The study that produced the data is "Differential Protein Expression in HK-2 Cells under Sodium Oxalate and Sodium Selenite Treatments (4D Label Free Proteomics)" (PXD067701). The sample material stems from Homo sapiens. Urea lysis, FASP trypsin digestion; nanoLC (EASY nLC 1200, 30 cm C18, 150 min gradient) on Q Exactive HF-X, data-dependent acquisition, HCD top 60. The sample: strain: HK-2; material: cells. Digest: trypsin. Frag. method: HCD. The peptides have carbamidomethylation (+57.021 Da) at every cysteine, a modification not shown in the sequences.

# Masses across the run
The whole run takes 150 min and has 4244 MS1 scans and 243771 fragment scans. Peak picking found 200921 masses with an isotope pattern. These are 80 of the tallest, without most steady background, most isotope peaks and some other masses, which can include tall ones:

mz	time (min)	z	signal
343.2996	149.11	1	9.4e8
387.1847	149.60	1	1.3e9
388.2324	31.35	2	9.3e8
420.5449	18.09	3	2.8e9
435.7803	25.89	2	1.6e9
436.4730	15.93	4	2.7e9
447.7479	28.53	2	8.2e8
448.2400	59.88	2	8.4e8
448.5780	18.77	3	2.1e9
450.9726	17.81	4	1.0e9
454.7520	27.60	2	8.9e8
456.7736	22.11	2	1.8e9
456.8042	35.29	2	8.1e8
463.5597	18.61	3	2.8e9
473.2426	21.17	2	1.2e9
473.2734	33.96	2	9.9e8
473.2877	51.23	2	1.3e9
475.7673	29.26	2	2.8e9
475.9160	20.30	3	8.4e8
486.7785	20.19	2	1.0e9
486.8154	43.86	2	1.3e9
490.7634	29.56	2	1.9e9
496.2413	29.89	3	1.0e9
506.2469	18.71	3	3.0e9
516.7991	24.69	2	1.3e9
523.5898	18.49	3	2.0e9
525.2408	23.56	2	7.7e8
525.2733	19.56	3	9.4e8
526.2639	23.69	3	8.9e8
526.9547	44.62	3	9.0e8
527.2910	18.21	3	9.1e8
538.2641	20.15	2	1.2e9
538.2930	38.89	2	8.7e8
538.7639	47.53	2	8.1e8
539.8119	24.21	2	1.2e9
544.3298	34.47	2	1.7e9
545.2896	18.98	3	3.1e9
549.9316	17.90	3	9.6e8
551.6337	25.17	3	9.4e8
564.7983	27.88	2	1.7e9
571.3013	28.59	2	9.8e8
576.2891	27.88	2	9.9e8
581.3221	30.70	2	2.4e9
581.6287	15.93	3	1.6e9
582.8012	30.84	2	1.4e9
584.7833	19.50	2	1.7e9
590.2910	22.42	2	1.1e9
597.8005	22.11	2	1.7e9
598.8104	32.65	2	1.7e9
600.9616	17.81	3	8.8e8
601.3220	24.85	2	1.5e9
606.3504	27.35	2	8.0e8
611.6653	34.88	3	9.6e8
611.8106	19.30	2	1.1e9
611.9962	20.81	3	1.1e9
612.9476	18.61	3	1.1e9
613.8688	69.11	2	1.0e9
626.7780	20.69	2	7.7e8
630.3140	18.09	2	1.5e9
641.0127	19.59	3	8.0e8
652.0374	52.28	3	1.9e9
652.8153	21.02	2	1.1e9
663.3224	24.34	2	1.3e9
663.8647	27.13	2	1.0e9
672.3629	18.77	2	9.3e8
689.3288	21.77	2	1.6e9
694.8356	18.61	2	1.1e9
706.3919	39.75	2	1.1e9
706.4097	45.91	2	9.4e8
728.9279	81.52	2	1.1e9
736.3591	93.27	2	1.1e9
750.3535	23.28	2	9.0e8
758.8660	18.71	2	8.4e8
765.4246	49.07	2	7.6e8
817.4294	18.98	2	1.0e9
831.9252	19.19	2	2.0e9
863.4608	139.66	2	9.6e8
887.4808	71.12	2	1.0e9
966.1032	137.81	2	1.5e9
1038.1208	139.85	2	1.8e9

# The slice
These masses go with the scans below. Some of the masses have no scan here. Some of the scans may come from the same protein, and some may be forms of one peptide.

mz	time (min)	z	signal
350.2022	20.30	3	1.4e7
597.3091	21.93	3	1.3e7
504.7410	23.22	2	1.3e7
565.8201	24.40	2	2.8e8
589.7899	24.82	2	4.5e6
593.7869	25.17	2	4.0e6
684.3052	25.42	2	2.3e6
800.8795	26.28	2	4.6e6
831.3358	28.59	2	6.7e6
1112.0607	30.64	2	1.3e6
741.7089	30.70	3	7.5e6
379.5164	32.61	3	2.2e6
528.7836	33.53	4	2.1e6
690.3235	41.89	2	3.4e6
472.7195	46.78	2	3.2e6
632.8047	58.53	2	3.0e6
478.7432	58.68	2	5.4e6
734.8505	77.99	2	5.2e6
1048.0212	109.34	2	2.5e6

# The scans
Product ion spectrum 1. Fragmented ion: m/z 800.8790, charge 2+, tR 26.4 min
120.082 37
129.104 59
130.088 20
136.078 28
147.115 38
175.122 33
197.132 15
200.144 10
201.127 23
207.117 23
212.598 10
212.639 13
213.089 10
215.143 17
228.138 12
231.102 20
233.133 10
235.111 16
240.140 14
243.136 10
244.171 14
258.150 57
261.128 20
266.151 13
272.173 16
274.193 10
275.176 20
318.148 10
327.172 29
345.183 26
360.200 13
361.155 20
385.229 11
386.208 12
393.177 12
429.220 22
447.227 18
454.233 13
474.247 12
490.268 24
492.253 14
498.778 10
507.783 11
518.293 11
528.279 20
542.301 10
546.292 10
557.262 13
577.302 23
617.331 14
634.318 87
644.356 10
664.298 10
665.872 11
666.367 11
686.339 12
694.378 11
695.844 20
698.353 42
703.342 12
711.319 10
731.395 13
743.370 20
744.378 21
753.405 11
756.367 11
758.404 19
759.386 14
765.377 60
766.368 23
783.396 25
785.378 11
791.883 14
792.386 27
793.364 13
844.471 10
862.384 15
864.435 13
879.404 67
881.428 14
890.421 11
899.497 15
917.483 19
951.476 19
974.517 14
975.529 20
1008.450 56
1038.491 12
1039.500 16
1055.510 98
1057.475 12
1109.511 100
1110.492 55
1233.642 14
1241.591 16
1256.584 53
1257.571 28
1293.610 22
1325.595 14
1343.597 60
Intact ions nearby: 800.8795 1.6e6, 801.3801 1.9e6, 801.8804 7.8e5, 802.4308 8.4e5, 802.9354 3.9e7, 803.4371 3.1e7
Assignments:
* 120.082 = immonium F
* 129.104 = y1-18
* 130.088 = y1-17
* 147.115 = y1
* 240.140 = b3-18
* 258.150 = b3
* 275.176 = y2
* 327.172 = b4-18
* 345.183 = b4
* 386.208 = y3-17
* 474.247 = b5-18
* 490.268 = y4
* 492.253 = b5
* 577.302 = y5
* 634.318 = y6
* 765.377 = y7
* 791.883 = prec-18^2
* 862.384 = y8-17
* 879.404 = y8
* 1008.450 = y9
* 1109.511 = y10
* 1256.584 = y11
* 1325.595 = y12-18
* 1343.597 = y12
First choice: SGISFTENMGSSQQK
Reliability: near certain

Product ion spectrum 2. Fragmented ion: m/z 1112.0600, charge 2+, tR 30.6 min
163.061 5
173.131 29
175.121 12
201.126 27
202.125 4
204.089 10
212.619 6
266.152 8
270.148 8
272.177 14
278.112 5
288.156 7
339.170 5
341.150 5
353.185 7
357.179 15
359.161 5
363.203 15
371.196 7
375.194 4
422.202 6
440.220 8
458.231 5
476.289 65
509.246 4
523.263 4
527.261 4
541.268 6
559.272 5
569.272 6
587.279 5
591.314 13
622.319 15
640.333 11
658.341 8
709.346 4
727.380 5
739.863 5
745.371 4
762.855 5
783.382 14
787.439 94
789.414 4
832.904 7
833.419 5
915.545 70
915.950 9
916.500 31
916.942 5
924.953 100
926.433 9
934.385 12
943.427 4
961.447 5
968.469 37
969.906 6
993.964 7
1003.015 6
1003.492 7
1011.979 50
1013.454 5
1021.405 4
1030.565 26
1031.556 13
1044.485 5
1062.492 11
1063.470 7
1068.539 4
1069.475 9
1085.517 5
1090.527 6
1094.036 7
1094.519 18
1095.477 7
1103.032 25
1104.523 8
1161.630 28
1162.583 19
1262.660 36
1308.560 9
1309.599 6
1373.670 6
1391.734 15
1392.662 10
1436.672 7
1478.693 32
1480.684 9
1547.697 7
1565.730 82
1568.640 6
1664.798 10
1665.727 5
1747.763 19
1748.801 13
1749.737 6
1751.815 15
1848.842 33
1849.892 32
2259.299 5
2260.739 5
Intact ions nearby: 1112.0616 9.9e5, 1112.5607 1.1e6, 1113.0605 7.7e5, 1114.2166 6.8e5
Assignments:
* 173.131 = a2
* 175.121 = y1
* 201.126 = b2
* 270.148 = b3-18
* 288.156 = b3
* 357.179 = b4-18
* 363.203 = y3
* 371.196 = int SPSV
* 375.194 = b4
* 476.289 = y4
* 541.268 = b6-18
* 559.272 = b6
* 591.314 = y5
* 640.333 = b7-18
* 658.341 = b7
* 739.863 = y13^2
* 745.371 = b8
* 783.382 = y14^2
* 787.439 = y7
* 832.904 = y15^2
* 915.950 = y17-18^2
* 924.953 = y17^2
* 943.427 = b10-18
* 961.447 = b10
* 968.469 = y18^2
* 1003.492 = y19-17^2
* 1011.979 = y19^2
* 1030.565 = y9
* 1044.485 = b11-18
* 1062.492 = b11
* 1068.539 = y20^2
* 1103.032 = prec-18^2
* 1262.660 = y11
* 1308.560 = b13
* 1373.670 = y12-18
* 1436.672 = b14
* 1478.693 = y13
* 1565.730 = y14
* 1664.798 = y15
* 1751.815 = y16
First choice: SISSPSVSSETMDKPVDLSTR
Reliability: near certain

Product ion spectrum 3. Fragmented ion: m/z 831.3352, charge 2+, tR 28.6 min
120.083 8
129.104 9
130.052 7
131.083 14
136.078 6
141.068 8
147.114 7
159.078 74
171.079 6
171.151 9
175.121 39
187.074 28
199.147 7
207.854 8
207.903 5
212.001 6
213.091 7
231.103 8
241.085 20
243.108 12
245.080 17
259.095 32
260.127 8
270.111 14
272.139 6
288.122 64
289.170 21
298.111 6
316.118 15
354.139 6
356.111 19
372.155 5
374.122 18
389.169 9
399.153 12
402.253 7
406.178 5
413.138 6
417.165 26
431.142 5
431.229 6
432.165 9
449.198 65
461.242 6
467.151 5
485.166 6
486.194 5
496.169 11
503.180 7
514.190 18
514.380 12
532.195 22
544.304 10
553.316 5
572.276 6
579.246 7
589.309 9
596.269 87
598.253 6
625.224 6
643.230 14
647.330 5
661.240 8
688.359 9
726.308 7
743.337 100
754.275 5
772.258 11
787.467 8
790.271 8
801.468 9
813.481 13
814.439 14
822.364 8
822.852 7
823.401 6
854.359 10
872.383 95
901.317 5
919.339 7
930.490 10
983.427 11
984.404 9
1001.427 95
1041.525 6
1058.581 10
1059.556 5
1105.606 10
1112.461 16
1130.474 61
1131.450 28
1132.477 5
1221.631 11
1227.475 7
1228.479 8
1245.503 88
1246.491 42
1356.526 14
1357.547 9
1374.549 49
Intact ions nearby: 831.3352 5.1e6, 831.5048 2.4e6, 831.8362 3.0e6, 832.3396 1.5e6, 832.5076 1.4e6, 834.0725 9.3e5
Assignments:
* 120.083 = immonium F
* 131.083 = a2
* 141.068 = b2-18
* 159.078 = b2
* 175.121 = y1
* 187.074 = int GE
* 241.085 = int EE-18
* 245.080 = int ED
* 259.095 = int EE
* 260.127 = a3
* 270.111 = b3-18
* 272.139 = y2-17
* 288.122 = b3
* 316.118 = int GEE
* 356.111 = int EED-18
* 374.122 = int EED
* 389.169 = a4
* 399.153 = b4-18
* 417.165 = b4
* 449.198 = y3
* 514.190 = b5-18
* 532.195 = b5
* 579.246 = y4-17
* 596.269 = y4
* 643.230 = b6-18
* 661.240 = b6
* 726.308 = y5-17
* 743.337 = y5
* 872.383 = y6
* 901.317 = b8-18
* 983.427 = y7-18
* 984.404 = y7-17
* 1001.427 = y7
* 1112.461 = y8-18
* 1130.474 = y8
* 1228.479 = y9-17
* 1245.503 = y9
* 1356.526 = y10-18
* 1374.549 = y10
First choice: TGEEDEEEFFCNR
Reliability: near certain

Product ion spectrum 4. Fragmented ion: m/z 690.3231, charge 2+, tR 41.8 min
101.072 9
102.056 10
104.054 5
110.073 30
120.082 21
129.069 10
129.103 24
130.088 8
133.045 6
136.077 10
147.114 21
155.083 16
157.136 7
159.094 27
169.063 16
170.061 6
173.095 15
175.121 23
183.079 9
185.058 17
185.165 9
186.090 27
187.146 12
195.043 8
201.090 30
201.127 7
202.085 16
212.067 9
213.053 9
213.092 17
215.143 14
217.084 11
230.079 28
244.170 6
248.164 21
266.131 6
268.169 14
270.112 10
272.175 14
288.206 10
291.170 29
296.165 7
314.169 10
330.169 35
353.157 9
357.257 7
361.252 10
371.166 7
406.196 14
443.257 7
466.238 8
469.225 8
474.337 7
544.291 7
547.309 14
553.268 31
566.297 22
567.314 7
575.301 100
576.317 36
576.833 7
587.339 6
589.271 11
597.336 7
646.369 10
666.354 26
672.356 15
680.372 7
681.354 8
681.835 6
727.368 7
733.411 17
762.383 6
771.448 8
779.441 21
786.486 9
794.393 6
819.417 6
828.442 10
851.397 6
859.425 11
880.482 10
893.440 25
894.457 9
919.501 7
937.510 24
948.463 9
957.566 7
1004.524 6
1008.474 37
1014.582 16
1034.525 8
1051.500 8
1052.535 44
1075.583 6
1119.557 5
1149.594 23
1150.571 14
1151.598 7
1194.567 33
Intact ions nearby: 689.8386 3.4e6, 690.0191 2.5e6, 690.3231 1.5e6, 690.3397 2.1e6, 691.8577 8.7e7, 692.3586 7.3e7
Assignments:
* 101.072 = immonium Q
* 133.045 = immonium C(cam)
* 159.094 = immonium W
* 169.063 = b2-17
* 175.121 = y1
* 186.090 = b2
* 547.309 = y4
* 589.271 = y9-17^2
* 733.411 = y6
* 893.440 = y7
* 1008.474 = y8
* 1194.567 = y9
First choice: GQWDCSVCLVR
Reliability: very likely

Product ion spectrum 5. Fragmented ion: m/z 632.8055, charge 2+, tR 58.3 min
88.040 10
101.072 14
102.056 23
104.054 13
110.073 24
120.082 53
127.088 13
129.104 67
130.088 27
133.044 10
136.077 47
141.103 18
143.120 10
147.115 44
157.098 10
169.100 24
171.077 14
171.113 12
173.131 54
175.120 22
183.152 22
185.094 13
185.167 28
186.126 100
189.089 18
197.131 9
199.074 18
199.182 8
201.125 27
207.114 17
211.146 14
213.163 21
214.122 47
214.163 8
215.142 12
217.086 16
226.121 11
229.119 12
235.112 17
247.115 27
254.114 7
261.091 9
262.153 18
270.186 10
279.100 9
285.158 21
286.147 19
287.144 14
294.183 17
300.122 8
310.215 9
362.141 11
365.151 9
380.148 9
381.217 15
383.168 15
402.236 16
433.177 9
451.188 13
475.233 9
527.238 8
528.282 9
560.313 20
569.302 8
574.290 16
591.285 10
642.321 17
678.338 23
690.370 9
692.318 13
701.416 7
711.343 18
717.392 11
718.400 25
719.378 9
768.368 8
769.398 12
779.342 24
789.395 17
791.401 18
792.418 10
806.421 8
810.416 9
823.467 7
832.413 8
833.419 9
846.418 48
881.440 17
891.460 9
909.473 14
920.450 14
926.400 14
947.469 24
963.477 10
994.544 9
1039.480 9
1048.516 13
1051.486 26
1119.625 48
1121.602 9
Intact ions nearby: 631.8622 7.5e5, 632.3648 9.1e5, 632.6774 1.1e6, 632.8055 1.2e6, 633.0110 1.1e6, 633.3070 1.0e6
Assignments:
* 102.056 = a1
* 120.082 = immonium F
* 129.104 = y1-18
* 130.088 = y1-17
* 147.115 = y1
* 189.089 = a2
* 199.074 = b2-18
* 217.086 = b2
* 294.183 = y2
* 300.122 = b3-18
* 381.217 = y3
* 528.282 = y4
* 642.321 = y5
* 789.395 = y6
* 846.418 = y7
* 947.469 = y8
* 1048.516 = y9
First choice: ESTTGFNFSFK
Reliability: near certain

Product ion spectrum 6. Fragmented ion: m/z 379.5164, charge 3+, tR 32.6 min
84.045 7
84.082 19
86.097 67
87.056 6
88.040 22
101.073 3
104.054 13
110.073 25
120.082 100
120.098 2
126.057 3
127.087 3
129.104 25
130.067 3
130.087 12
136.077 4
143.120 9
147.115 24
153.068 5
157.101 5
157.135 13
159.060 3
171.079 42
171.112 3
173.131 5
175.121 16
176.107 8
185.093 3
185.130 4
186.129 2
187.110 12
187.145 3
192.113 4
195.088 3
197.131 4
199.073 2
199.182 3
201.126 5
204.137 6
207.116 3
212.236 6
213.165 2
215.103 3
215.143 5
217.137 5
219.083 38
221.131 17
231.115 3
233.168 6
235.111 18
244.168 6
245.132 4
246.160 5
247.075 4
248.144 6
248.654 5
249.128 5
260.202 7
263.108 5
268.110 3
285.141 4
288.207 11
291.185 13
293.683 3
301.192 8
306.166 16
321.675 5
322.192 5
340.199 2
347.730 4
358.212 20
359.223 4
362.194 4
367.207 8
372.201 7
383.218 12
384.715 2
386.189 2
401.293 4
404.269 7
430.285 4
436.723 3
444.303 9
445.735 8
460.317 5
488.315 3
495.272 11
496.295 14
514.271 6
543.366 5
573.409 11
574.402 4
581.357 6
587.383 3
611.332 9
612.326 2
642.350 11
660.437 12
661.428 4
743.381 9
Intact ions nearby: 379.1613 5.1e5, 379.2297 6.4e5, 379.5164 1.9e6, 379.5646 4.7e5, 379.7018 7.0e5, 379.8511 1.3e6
Assignments:
* 84.082 = immonium K-17
* 88.040 = a1
* 104.054 = immonium M
* 110.073 = immonium H
* 120.082 = immonium F
* 129.104 = y1-18
* 130.087 = y1-17
* 147.115 = y1
* 187.110 = y2-17
* 204.137 = y2
* 219.083 = a2
* 247.075 = b2
* 248.144 = y5^2
* 301.192 = y3
* 321.675 = y6^2
* 340.199 = y4-18
* 358.212 = y4
* 372.201 = y7^2
* 386.189 = int TFH
* 436.723 = y8-18^2
* 445.735 = y8^2
* 495.272 = y5
* 642.350 = y6
* 743.381 = y7
First choice: DMFTFHGPGK
Reliability: near certain

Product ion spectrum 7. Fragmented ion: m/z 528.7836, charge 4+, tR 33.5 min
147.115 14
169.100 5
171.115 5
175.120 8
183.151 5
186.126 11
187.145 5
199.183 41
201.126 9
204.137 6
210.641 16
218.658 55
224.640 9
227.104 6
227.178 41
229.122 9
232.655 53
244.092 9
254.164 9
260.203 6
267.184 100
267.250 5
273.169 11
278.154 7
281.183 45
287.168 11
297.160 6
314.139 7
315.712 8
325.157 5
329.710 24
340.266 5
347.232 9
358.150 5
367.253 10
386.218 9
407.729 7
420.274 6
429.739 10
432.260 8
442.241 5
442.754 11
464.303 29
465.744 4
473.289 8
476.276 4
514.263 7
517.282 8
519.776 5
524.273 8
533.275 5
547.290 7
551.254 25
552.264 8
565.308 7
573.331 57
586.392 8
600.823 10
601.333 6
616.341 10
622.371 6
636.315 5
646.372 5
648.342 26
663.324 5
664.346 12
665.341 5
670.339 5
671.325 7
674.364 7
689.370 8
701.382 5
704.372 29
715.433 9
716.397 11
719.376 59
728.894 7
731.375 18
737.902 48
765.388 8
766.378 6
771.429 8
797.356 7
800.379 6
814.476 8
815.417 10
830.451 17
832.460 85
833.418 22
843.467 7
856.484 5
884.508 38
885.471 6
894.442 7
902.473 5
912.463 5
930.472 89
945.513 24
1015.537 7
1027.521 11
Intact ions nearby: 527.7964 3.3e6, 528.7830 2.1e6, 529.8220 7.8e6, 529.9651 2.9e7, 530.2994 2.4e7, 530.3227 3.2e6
Assignments:
* 147.115 = y1
* 171.115 = a2
* 278.154 = y2
* 524.273 = prec-18^4
* 551.254 = y5
* 565.308 = b11^2
* 600.823 = b12^2
* 664.346 = y6
* 665.341 = b13-18^2
* 674.364 = b13^2
* 765.388 = y7
* 856.484 = b8-18
* 894.442 = y8-18
* 912.463 = y8
* 945.513 = b9
First choice: PTHKPIAEAPSAFTLGSEMK
Reliability: very likely

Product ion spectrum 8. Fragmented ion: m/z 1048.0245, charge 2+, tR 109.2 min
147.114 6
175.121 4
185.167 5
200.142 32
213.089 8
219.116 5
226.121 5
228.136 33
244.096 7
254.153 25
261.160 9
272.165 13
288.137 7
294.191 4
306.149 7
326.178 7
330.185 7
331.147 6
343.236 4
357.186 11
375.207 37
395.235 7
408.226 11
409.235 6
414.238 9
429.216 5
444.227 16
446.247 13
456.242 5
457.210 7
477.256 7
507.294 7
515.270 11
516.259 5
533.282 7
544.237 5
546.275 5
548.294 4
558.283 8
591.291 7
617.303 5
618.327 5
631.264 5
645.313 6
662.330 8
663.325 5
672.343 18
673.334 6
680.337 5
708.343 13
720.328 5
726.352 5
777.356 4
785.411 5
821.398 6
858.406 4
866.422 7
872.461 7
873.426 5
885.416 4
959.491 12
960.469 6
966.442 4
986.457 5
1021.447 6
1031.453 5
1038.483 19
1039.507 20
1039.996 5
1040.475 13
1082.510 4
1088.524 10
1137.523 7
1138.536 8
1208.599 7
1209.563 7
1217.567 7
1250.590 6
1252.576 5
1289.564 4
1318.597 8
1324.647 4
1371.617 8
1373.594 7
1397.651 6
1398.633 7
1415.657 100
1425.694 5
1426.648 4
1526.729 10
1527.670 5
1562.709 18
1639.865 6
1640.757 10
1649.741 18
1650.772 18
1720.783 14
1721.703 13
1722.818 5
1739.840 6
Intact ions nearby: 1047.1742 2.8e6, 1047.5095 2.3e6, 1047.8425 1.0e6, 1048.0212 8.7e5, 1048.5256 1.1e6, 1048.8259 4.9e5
Assignments:
* 147.114 = y1
* 200.142 = a2
* 228.136 = b2
* 261.160 = int LF
* 357.186 = b3-18
* 375.207 = b3
* 395.235 = y3
* 429.216 = b4-17
* 446.247 = b4
* 515.270 = b5-18
* 533.282 = b5
* 558.283 = y4
* 662.330 = b6-18
* 663.325 = b6-17
* 672.343 = y5
* 680.337 = b6
* 708.343 = y12^2
* 785.411 = y6
* 872.461 = y7
* 959.491 = y8
* 1039.507 = prec-17^2
* 1088.524 = y9
* 1217.567 = y10
* 1318.597 = y11
* 1397.651 = y12-18
* 1398.633 = y12-17
* 1415.657 = y12
* 1562.709 = y13
* 1649.741 = y14
* 1720.783 = y15
First choice: NLFASFPTEESSINYTFK
Reliability: near certain

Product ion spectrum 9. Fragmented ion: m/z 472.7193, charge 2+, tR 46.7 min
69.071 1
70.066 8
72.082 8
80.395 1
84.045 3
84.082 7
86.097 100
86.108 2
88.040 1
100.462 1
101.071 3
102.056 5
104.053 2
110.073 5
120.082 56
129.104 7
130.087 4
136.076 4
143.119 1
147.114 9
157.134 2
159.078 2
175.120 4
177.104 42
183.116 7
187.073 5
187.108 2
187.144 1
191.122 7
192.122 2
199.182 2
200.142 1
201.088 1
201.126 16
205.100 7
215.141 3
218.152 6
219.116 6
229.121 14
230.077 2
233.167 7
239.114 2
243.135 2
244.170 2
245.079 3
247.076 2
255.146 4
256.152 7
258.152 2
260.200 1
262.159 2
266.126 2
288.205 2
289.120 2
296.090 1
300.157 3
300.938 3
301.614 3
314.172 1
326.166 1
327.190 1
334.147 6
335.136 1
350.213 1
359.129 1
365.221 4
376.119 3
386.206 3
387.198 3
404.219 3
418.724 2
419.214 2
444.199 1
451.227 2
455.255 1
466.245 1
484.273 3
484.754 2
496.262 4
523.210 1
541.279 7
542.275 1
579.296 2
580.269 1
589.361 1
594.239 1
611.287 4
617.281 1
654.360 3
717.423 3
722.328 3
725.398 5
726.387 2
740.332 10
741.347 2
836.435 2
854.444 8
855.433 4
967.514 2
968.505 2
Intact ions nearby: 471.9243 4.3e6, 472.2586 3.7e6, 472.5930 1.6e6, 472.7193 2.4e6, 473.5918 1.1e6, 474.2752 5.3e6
Assignments:
* 84.045 = immonium E-18
* 84.082 = immonium K-17
* 88.040 = immonium D
* 102.056 = immonium E
* 104.053 = immonium M
* 120.082 = immonium F
* 129.104 = y1-18
* 130.087 = y1-17
* 147.114 = y1
* 177.104 = a2
* 200.142 = y2-18
* 201.126 = y2-17
* 205.100 = b2
* 218.152 = y2
* 334.147 = b3
* 365.221 = y3
* 376.119 = int EDM
* 444.199 = y7^2
* 496.262 = y4
* 611.287 = y5
* 722.328 = y6-18
* 740.332 = y6
First choice: GFEDMFAK
Reliability: near certain

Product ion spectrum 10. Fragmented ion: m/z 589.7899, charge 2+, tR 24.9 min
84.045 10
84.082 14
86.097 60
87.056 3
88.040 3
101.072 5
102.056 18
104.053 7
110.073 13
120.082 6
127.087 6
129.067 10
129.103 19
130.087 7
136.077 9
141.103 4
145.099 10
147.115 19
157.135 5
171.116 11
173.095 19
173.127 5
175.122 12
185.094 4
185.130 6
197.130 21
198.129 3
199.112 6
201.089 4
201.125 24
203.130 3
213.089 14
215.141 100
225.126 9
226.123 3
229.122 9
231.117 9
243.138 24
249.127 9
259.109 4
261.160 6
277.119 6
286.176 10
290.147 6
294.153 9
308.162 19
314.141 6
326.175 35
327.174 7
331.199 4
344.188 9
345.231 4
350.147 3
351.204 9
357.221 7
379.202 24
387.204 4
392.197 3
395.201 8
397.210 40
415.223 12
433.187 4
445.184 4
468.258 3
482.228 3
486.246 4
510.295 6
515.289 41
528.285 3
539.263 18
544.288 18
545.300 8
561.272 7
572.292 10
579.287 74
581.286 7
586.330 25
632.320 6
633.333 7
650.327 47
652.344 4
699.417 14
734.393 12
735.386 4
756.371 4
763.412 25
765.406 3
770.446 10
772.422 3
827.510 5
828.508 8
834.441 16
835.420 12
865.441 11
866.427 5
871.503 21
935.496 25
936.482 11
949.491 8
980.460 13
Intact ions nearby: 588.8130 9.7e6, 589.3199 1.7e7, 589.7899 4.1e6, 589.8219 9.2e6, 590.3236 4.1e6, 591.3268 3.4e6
Assignments:
* 84.045 = immonium Q-17
* 84.082 = immonium K-17
* 86.097 = immonium L/I
* 87.056 = immonium N
* 88.040 = immonium D
* 101.072 = immonium Q
* 104.053 = immonium M
* 129.103 = y1-18
* 130.087 = y1-17
* 147.115 = y1
* 171.116 = a2
* 199.112 = b2
* 314.141 = b3
* 392.197 = y3
* 445.184 = b4
* 482.228 = y8-17^2
* 539.263 = y9^2
* 633.333 = y5
* 734.393 = y6
* 865.441 = y7
* 980.460 = y8
First choice: TPDMTLQNMK
Reliability: very likely

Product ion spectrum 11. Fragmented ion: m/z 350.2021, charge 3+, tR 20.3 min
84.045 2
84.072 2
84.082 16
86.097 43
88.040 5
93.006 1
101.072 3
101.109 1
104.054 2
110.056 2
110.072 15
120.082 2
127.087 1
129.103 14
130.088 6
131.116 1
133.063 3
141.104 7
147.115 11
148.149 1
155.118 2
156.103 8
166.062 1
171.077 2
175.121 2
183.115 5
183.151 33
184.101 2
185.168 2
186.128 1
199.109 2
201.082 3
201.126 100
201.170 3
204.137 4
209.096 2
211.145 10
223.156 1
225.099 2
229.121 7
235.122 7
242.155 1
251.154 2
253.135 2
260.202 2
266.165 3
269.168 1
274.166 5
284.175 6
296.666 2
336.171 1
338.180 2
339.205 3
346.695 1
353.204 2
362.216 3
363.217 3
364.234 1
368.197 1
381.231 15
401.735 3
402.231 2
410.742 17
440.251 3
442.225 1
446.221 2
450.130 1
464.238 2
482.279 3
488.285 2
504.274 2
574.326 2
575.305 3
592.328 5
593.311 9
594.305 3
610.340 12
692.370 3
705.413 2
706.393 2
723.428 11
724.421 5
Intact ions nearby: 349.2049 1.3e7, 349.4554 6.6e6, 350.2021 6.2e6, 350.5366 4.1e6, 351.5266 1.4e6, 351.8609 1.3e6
Assignments:
* 84.045 = immonium Q-17
* 84.082 = immonium K-17
* 86.097 = immonium L/I
* 88.040 = a1
* 101.072 = immonium Q
* 101.109 = immonium K
* 110.072 = immonium H
* 129.103 = y1-18
* 130.088 = y1-17
* 147.115 = y1
* 183.151 = int IP-28
* 199.109 = int TP
* 201.126 = a2
* 211.145 = int IP
* 229.121 = b2
* 235.122 = int PH
* 242.155 = int LQ
* 266.165 = y2-18
* 274.166 = y7^3
* 284.175 = y2
* 296.666 = y5-18^2
* 336.171 = int TPH
* 339.205 = int PLQ
* 362.216 = y6^2
* 363.217 = y3-18
* 381.231 = y3
* 401.735 = y7-18^2
* 402.231 = y7-17^2
* 410.742 = y7^2
* 482.279 = y4
* 592.328 = y5-18
* 593.311 = y5-17
* 610.340 = y5
* 705.413 = y6-18
* 706.393 = y6-17
* 723.428 = y6
First choice: DIPLQTPHK
Reliability: near certain

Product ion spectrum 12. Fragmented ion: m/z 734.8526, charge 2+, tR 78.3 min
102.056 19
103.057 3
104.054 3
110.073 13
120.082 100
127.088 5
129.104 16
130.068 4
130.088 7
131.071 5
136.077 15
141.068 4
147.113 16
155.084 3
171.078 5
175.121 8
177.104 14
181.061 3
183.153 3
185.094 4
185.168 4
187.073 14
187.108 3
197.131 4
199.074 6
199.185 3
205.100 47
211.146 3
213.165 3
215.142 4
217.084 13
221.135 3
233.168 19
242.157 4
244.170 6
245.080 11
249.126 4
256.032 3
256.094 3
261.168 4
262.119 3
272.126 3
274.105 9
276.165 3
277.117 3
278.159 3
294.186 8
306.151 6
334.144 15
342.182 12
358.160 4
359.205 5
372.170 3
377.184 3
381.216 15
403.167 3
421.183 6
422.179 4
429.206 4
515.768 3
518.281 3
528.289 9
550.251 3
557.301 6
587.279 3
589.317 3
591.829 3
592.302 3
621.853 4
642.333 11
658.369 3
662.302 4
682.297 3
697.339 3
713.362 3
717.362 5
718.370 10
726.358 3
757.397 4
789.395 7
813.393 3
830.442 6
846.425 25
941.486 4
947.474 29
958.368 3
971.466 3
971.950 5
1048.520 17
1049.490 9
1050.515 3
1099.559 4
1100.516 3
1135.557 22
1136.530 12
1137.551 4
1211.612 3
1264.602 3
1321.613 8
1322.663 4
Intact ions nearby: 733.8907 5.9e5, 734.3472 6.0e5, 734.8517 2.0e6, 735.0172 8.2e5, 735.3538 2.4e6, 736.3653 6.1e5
Compared with scan 5, this peptide measures about 204.09 Da heavier. Recurring here: scan 5's y2, y3, y4, y5, y6, y7, y8 and y9.
Assignments:
* 102.056 = immonium E
* 120.082 = immonium F
* 129.104 = y1-18
* 130.088 = y1-17
* 147.113 = y1
* 177.104 = a2
* 187.073 = int GE
* 199.074 = int ES-18
* 205.100 = b2
* 217.084 = int ES
* 256.094 = int GES-18
* 274.105 = int GES
* 294.186 = y2
* 306.151 = a3
* 334.144 = b3
* 381.216 = y3
* 403.167 = b4-18
* 528.289 = y4
* 642.333 = y5
* 789.395 = y6
* 846.425 = y7
* 947.474 = y8
* 1048.520 = y9
* 1135.557 = y10
* 1264.602 = y11
* 1321.613 = y12
First choice: FGESTTGFNFSFK
Reliability: near certain

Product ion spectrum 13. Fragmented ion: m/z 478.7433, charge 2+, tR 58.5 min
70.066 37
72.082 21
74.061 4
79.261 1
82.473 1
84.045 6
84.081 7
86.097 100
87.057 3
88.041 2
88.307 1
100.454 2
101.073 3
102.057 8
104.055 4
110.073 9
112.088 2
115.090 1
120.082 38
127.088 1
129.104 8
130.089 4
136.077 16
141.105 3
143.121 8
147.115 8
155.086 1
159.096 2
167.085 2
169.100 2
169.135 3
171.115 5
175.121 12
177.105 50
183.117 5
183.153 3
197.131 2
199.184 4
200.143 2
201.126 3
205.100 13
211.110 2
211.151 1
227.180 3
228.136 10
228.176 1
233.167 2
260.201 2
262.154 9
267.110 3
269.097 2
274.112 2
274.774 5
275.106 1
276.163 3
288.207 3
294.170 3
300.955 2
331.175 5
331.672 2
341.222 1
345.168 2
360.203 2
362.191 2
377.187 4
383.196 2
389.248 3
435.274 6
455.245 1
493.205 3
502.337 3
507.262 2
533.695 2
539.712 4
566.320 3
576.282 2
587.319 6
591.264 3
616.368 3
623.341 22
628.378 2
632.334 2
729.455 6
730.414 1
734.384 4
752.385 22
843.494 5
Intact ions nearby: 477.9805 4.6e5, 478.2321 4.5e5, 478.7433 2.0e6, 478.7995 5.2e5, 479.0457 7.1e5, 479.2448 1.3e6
Assignments:
* 84.045 = immonium E-18
* 86.097 = immonium L/I
* 102.057 = immonium E
* 104.055 = immonium M
* 112.088 = immonium R-17
* 120.082 = immonium F
* 175.121 = y1
* 177.105 = a2
* 205.100 = b2
* 288.207 = y2
* 435.274 = y3
* 566.320 = y4
* 623.341 = y5
* 752.385 = y6
First choice: GFEGMFIR
Reliability: near certain

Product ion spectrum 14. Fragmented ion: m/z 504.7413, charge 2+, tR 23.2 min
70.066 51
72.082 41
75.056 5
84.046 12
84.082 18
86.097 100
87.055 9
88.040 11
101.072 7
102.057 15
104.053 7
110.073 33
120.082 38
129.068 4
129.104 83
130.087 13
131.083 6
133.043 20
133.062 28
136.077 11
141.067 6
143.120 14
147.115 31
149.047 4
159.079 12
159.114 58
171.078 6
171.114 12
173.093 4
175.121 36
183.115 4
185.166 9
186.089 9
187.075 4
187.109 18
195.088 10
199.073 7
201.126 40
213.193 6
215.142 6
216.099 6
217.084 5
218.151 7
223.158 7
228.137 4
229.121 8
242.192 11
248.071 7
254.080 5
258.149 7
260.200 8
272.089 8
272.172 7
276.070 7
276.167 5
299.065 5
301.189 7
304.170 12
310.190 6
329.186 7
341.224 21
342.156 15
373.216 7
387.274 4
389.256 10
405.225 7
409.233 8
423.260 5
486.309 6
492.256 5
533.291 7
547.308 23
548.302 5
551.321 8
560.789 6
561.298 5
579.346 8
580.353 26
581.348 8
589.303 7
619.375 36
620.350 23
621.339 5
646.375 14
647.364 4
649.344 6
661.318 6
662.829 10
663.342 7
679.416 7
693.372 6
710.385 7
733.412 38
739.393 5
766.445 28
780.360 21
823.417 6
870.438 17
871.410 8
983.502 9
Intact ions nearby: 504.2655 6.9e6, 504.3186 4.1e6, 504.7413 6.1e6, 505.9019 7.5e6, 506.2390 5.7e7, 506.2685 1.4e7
Relative to scan 4, this peptide measures about 371.16 Da lighter. Shared peaks include scan 4's y1, y4 and y6.
Assignments:
* 72.082 = immonium V
* 86.097 = immonium L/I
* 88.040 = a1
* 133.043 = immonium C(cam)
* 175.121 = y1
* 248.071 = a2
* 276.070 = b2
* 387.274 = y3
* 547.308 = y4
* 646.375 = y5
* 733.412 = y6
First choice: DCSVCLVR
Reliability: likely

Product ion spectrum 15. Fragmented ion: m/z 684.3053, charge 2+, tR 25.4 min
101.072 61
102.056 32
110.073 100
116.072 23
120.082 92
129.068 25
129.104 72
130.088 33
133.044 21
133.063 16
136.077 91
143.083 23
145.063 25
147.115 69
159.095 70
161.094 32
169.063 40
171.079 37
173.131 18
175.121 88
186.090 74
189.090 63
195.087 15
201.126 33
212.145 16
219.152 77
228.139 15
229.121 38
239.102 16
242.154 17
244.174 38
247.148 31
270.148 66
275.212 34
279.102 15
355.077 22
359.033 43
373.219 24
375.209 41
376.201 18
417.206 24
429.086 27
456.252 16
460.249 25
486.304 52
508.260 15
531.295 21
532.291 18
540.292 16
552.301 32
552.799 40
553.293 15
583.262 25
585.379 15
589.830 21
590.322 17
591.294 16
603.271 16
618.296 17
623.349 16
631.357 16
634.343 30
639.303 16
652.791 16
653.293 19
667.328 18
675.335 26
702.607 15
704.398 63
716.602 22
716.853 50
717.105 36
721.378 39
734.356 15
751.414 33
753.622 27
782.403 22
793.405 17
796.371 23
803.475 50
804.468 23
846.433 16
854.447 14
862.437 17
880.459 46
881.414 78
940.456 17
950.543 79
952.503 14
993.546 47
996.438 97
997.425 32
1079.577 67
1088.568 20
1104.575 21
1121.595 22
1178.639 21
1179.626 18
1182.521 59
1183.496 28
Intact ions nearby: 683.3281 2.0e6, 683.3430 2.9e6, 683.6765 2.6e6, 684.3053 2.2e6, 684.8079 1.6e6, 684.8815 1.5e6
Assignments:
* 101.072 = immonium Q
* 133.044 = immonium C(cam)
* 159.095 = immonium W
* 169.063 = b2-17
* 175.121 = y1
* 186.090 = b2
* 634.343 = y5
* 721.378 = y6
* 881.414 = y7
* 996.438 = y8
* 1182.521 = y9
First choice: GQWDCSSCLVR
Reliability: very likely

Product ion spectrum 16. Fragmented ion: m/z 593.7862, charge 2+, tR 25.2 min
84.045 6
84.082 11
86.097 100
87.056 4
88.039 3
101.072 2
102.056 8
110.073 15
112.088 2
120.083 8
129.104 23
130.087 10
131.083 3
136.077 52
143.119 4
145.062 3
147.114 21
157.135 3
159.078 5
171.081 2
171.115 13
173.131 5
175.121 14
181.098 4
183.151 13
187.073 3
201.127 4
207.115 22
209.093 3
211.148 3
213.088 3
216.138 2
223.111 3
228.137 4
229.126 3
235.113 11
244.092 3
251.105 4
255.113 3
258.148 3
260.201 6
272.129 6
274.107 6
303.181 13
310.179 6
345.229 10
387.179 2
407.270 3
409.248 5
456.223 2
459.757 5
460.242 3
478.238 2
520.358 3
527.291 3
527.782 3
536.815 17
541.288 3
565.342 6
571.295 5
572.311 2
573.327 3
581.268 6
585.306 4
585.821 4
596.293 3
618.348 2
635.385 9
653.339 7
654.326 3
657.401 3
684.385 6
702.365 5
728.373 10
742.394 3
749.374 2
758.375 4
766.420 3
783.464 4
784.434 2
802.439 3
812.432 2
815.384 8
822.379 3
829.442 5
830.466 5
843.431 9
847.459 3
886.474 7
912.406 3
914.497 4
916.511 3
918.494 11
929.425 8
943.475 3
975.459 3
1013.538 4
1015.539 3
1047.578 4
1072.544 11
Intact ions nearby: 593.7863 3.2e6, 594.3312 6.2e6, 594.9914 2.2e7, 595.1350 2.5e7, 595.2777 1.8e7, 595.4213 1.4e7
Assignments:
* 84.045 = immonium Q-17
* 86.097 = immonium L/I
* 87.056 = immonium N
* 88.039 = immonium D
* 101.072 = immonium Q
* 112.088 = immonium R-17
* 120.083 = immonium F
* 136.077 = immonium Y
* 145.062 = b2
* 175.121 = y1
* 258.148 = b3
* 303.181 = y2
* 581.268 = y4
* 815.384 = y6
* 912.406 = y7-17
* 929.425 = y7
First choice: SGLNSFYDQR
Reliability: toss-up

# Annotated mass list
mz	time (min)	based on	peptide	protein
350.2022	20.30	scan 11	DIPLQTPHK	RANBP2 (or a close relative)
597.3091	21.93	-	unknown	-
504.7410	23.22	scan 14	DCSVCLVR (uncertain)	RANBP2, if the peptide is right
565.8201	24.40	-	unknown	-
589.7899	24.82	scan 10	TPDMTLQNMK	RANBP2
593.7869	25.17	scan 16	SGLNSFYDQR (uncertain)	RANBP2 (or a close relative), if the peptide is right
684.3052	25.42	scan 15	GQWDCSSCLVR	RANBP2
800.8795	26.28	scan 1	SGISFTENMGSSQQK	RANBP2
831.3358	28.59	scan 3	TGEEDEEEFFCNR	RANBP2
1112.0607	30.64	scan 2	SISSPSVSSETMDKPVDLSTR	RANBP2
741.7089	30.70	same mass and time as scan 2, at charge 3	SISSPSVSSETMDKPVDLSTR	RANBP2
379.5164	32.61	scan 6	DMFTFHGPGK	RANBP2
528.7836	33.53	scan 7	PTHKPIAEAPSAFTLGSEMK	RANBP2
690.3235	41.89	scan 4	GQWDCSVCLVR	RANBP2
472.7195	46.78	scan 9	GFEDMFAK	RANBP2
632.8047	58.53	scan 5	ESTTGFNFSFK	RANBP2 (or a close relative)
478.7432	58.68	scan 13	GFEGMFIR	RANBP2
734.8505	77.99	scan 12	FGESTTGFNFSFK	RANBP2
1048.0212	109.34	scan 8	NLFASFPTEESSINYTFK	RANBP2

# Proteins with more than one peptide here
- Scans 1, 2, 3, 4, 5, 6, 7, 8, 9, 10, 11, 12, 13 and 15: 14 peptides of E3 SUMO-protein ligase RanBP2 (RANBP2, P49792). These scans cover residues 1107-1121, 1130-1139, 1186-1198, 1535-1542, 1545-1555, 1608-1618, 1774-1781, 1809-1828, 2148-2156, 2260-2272, 2387-2396, 2595-2612 and 2802-2822 of its 3224 residues. 2 of the peptides could also come from a close relative. Scans 14 and 16 may belong here too.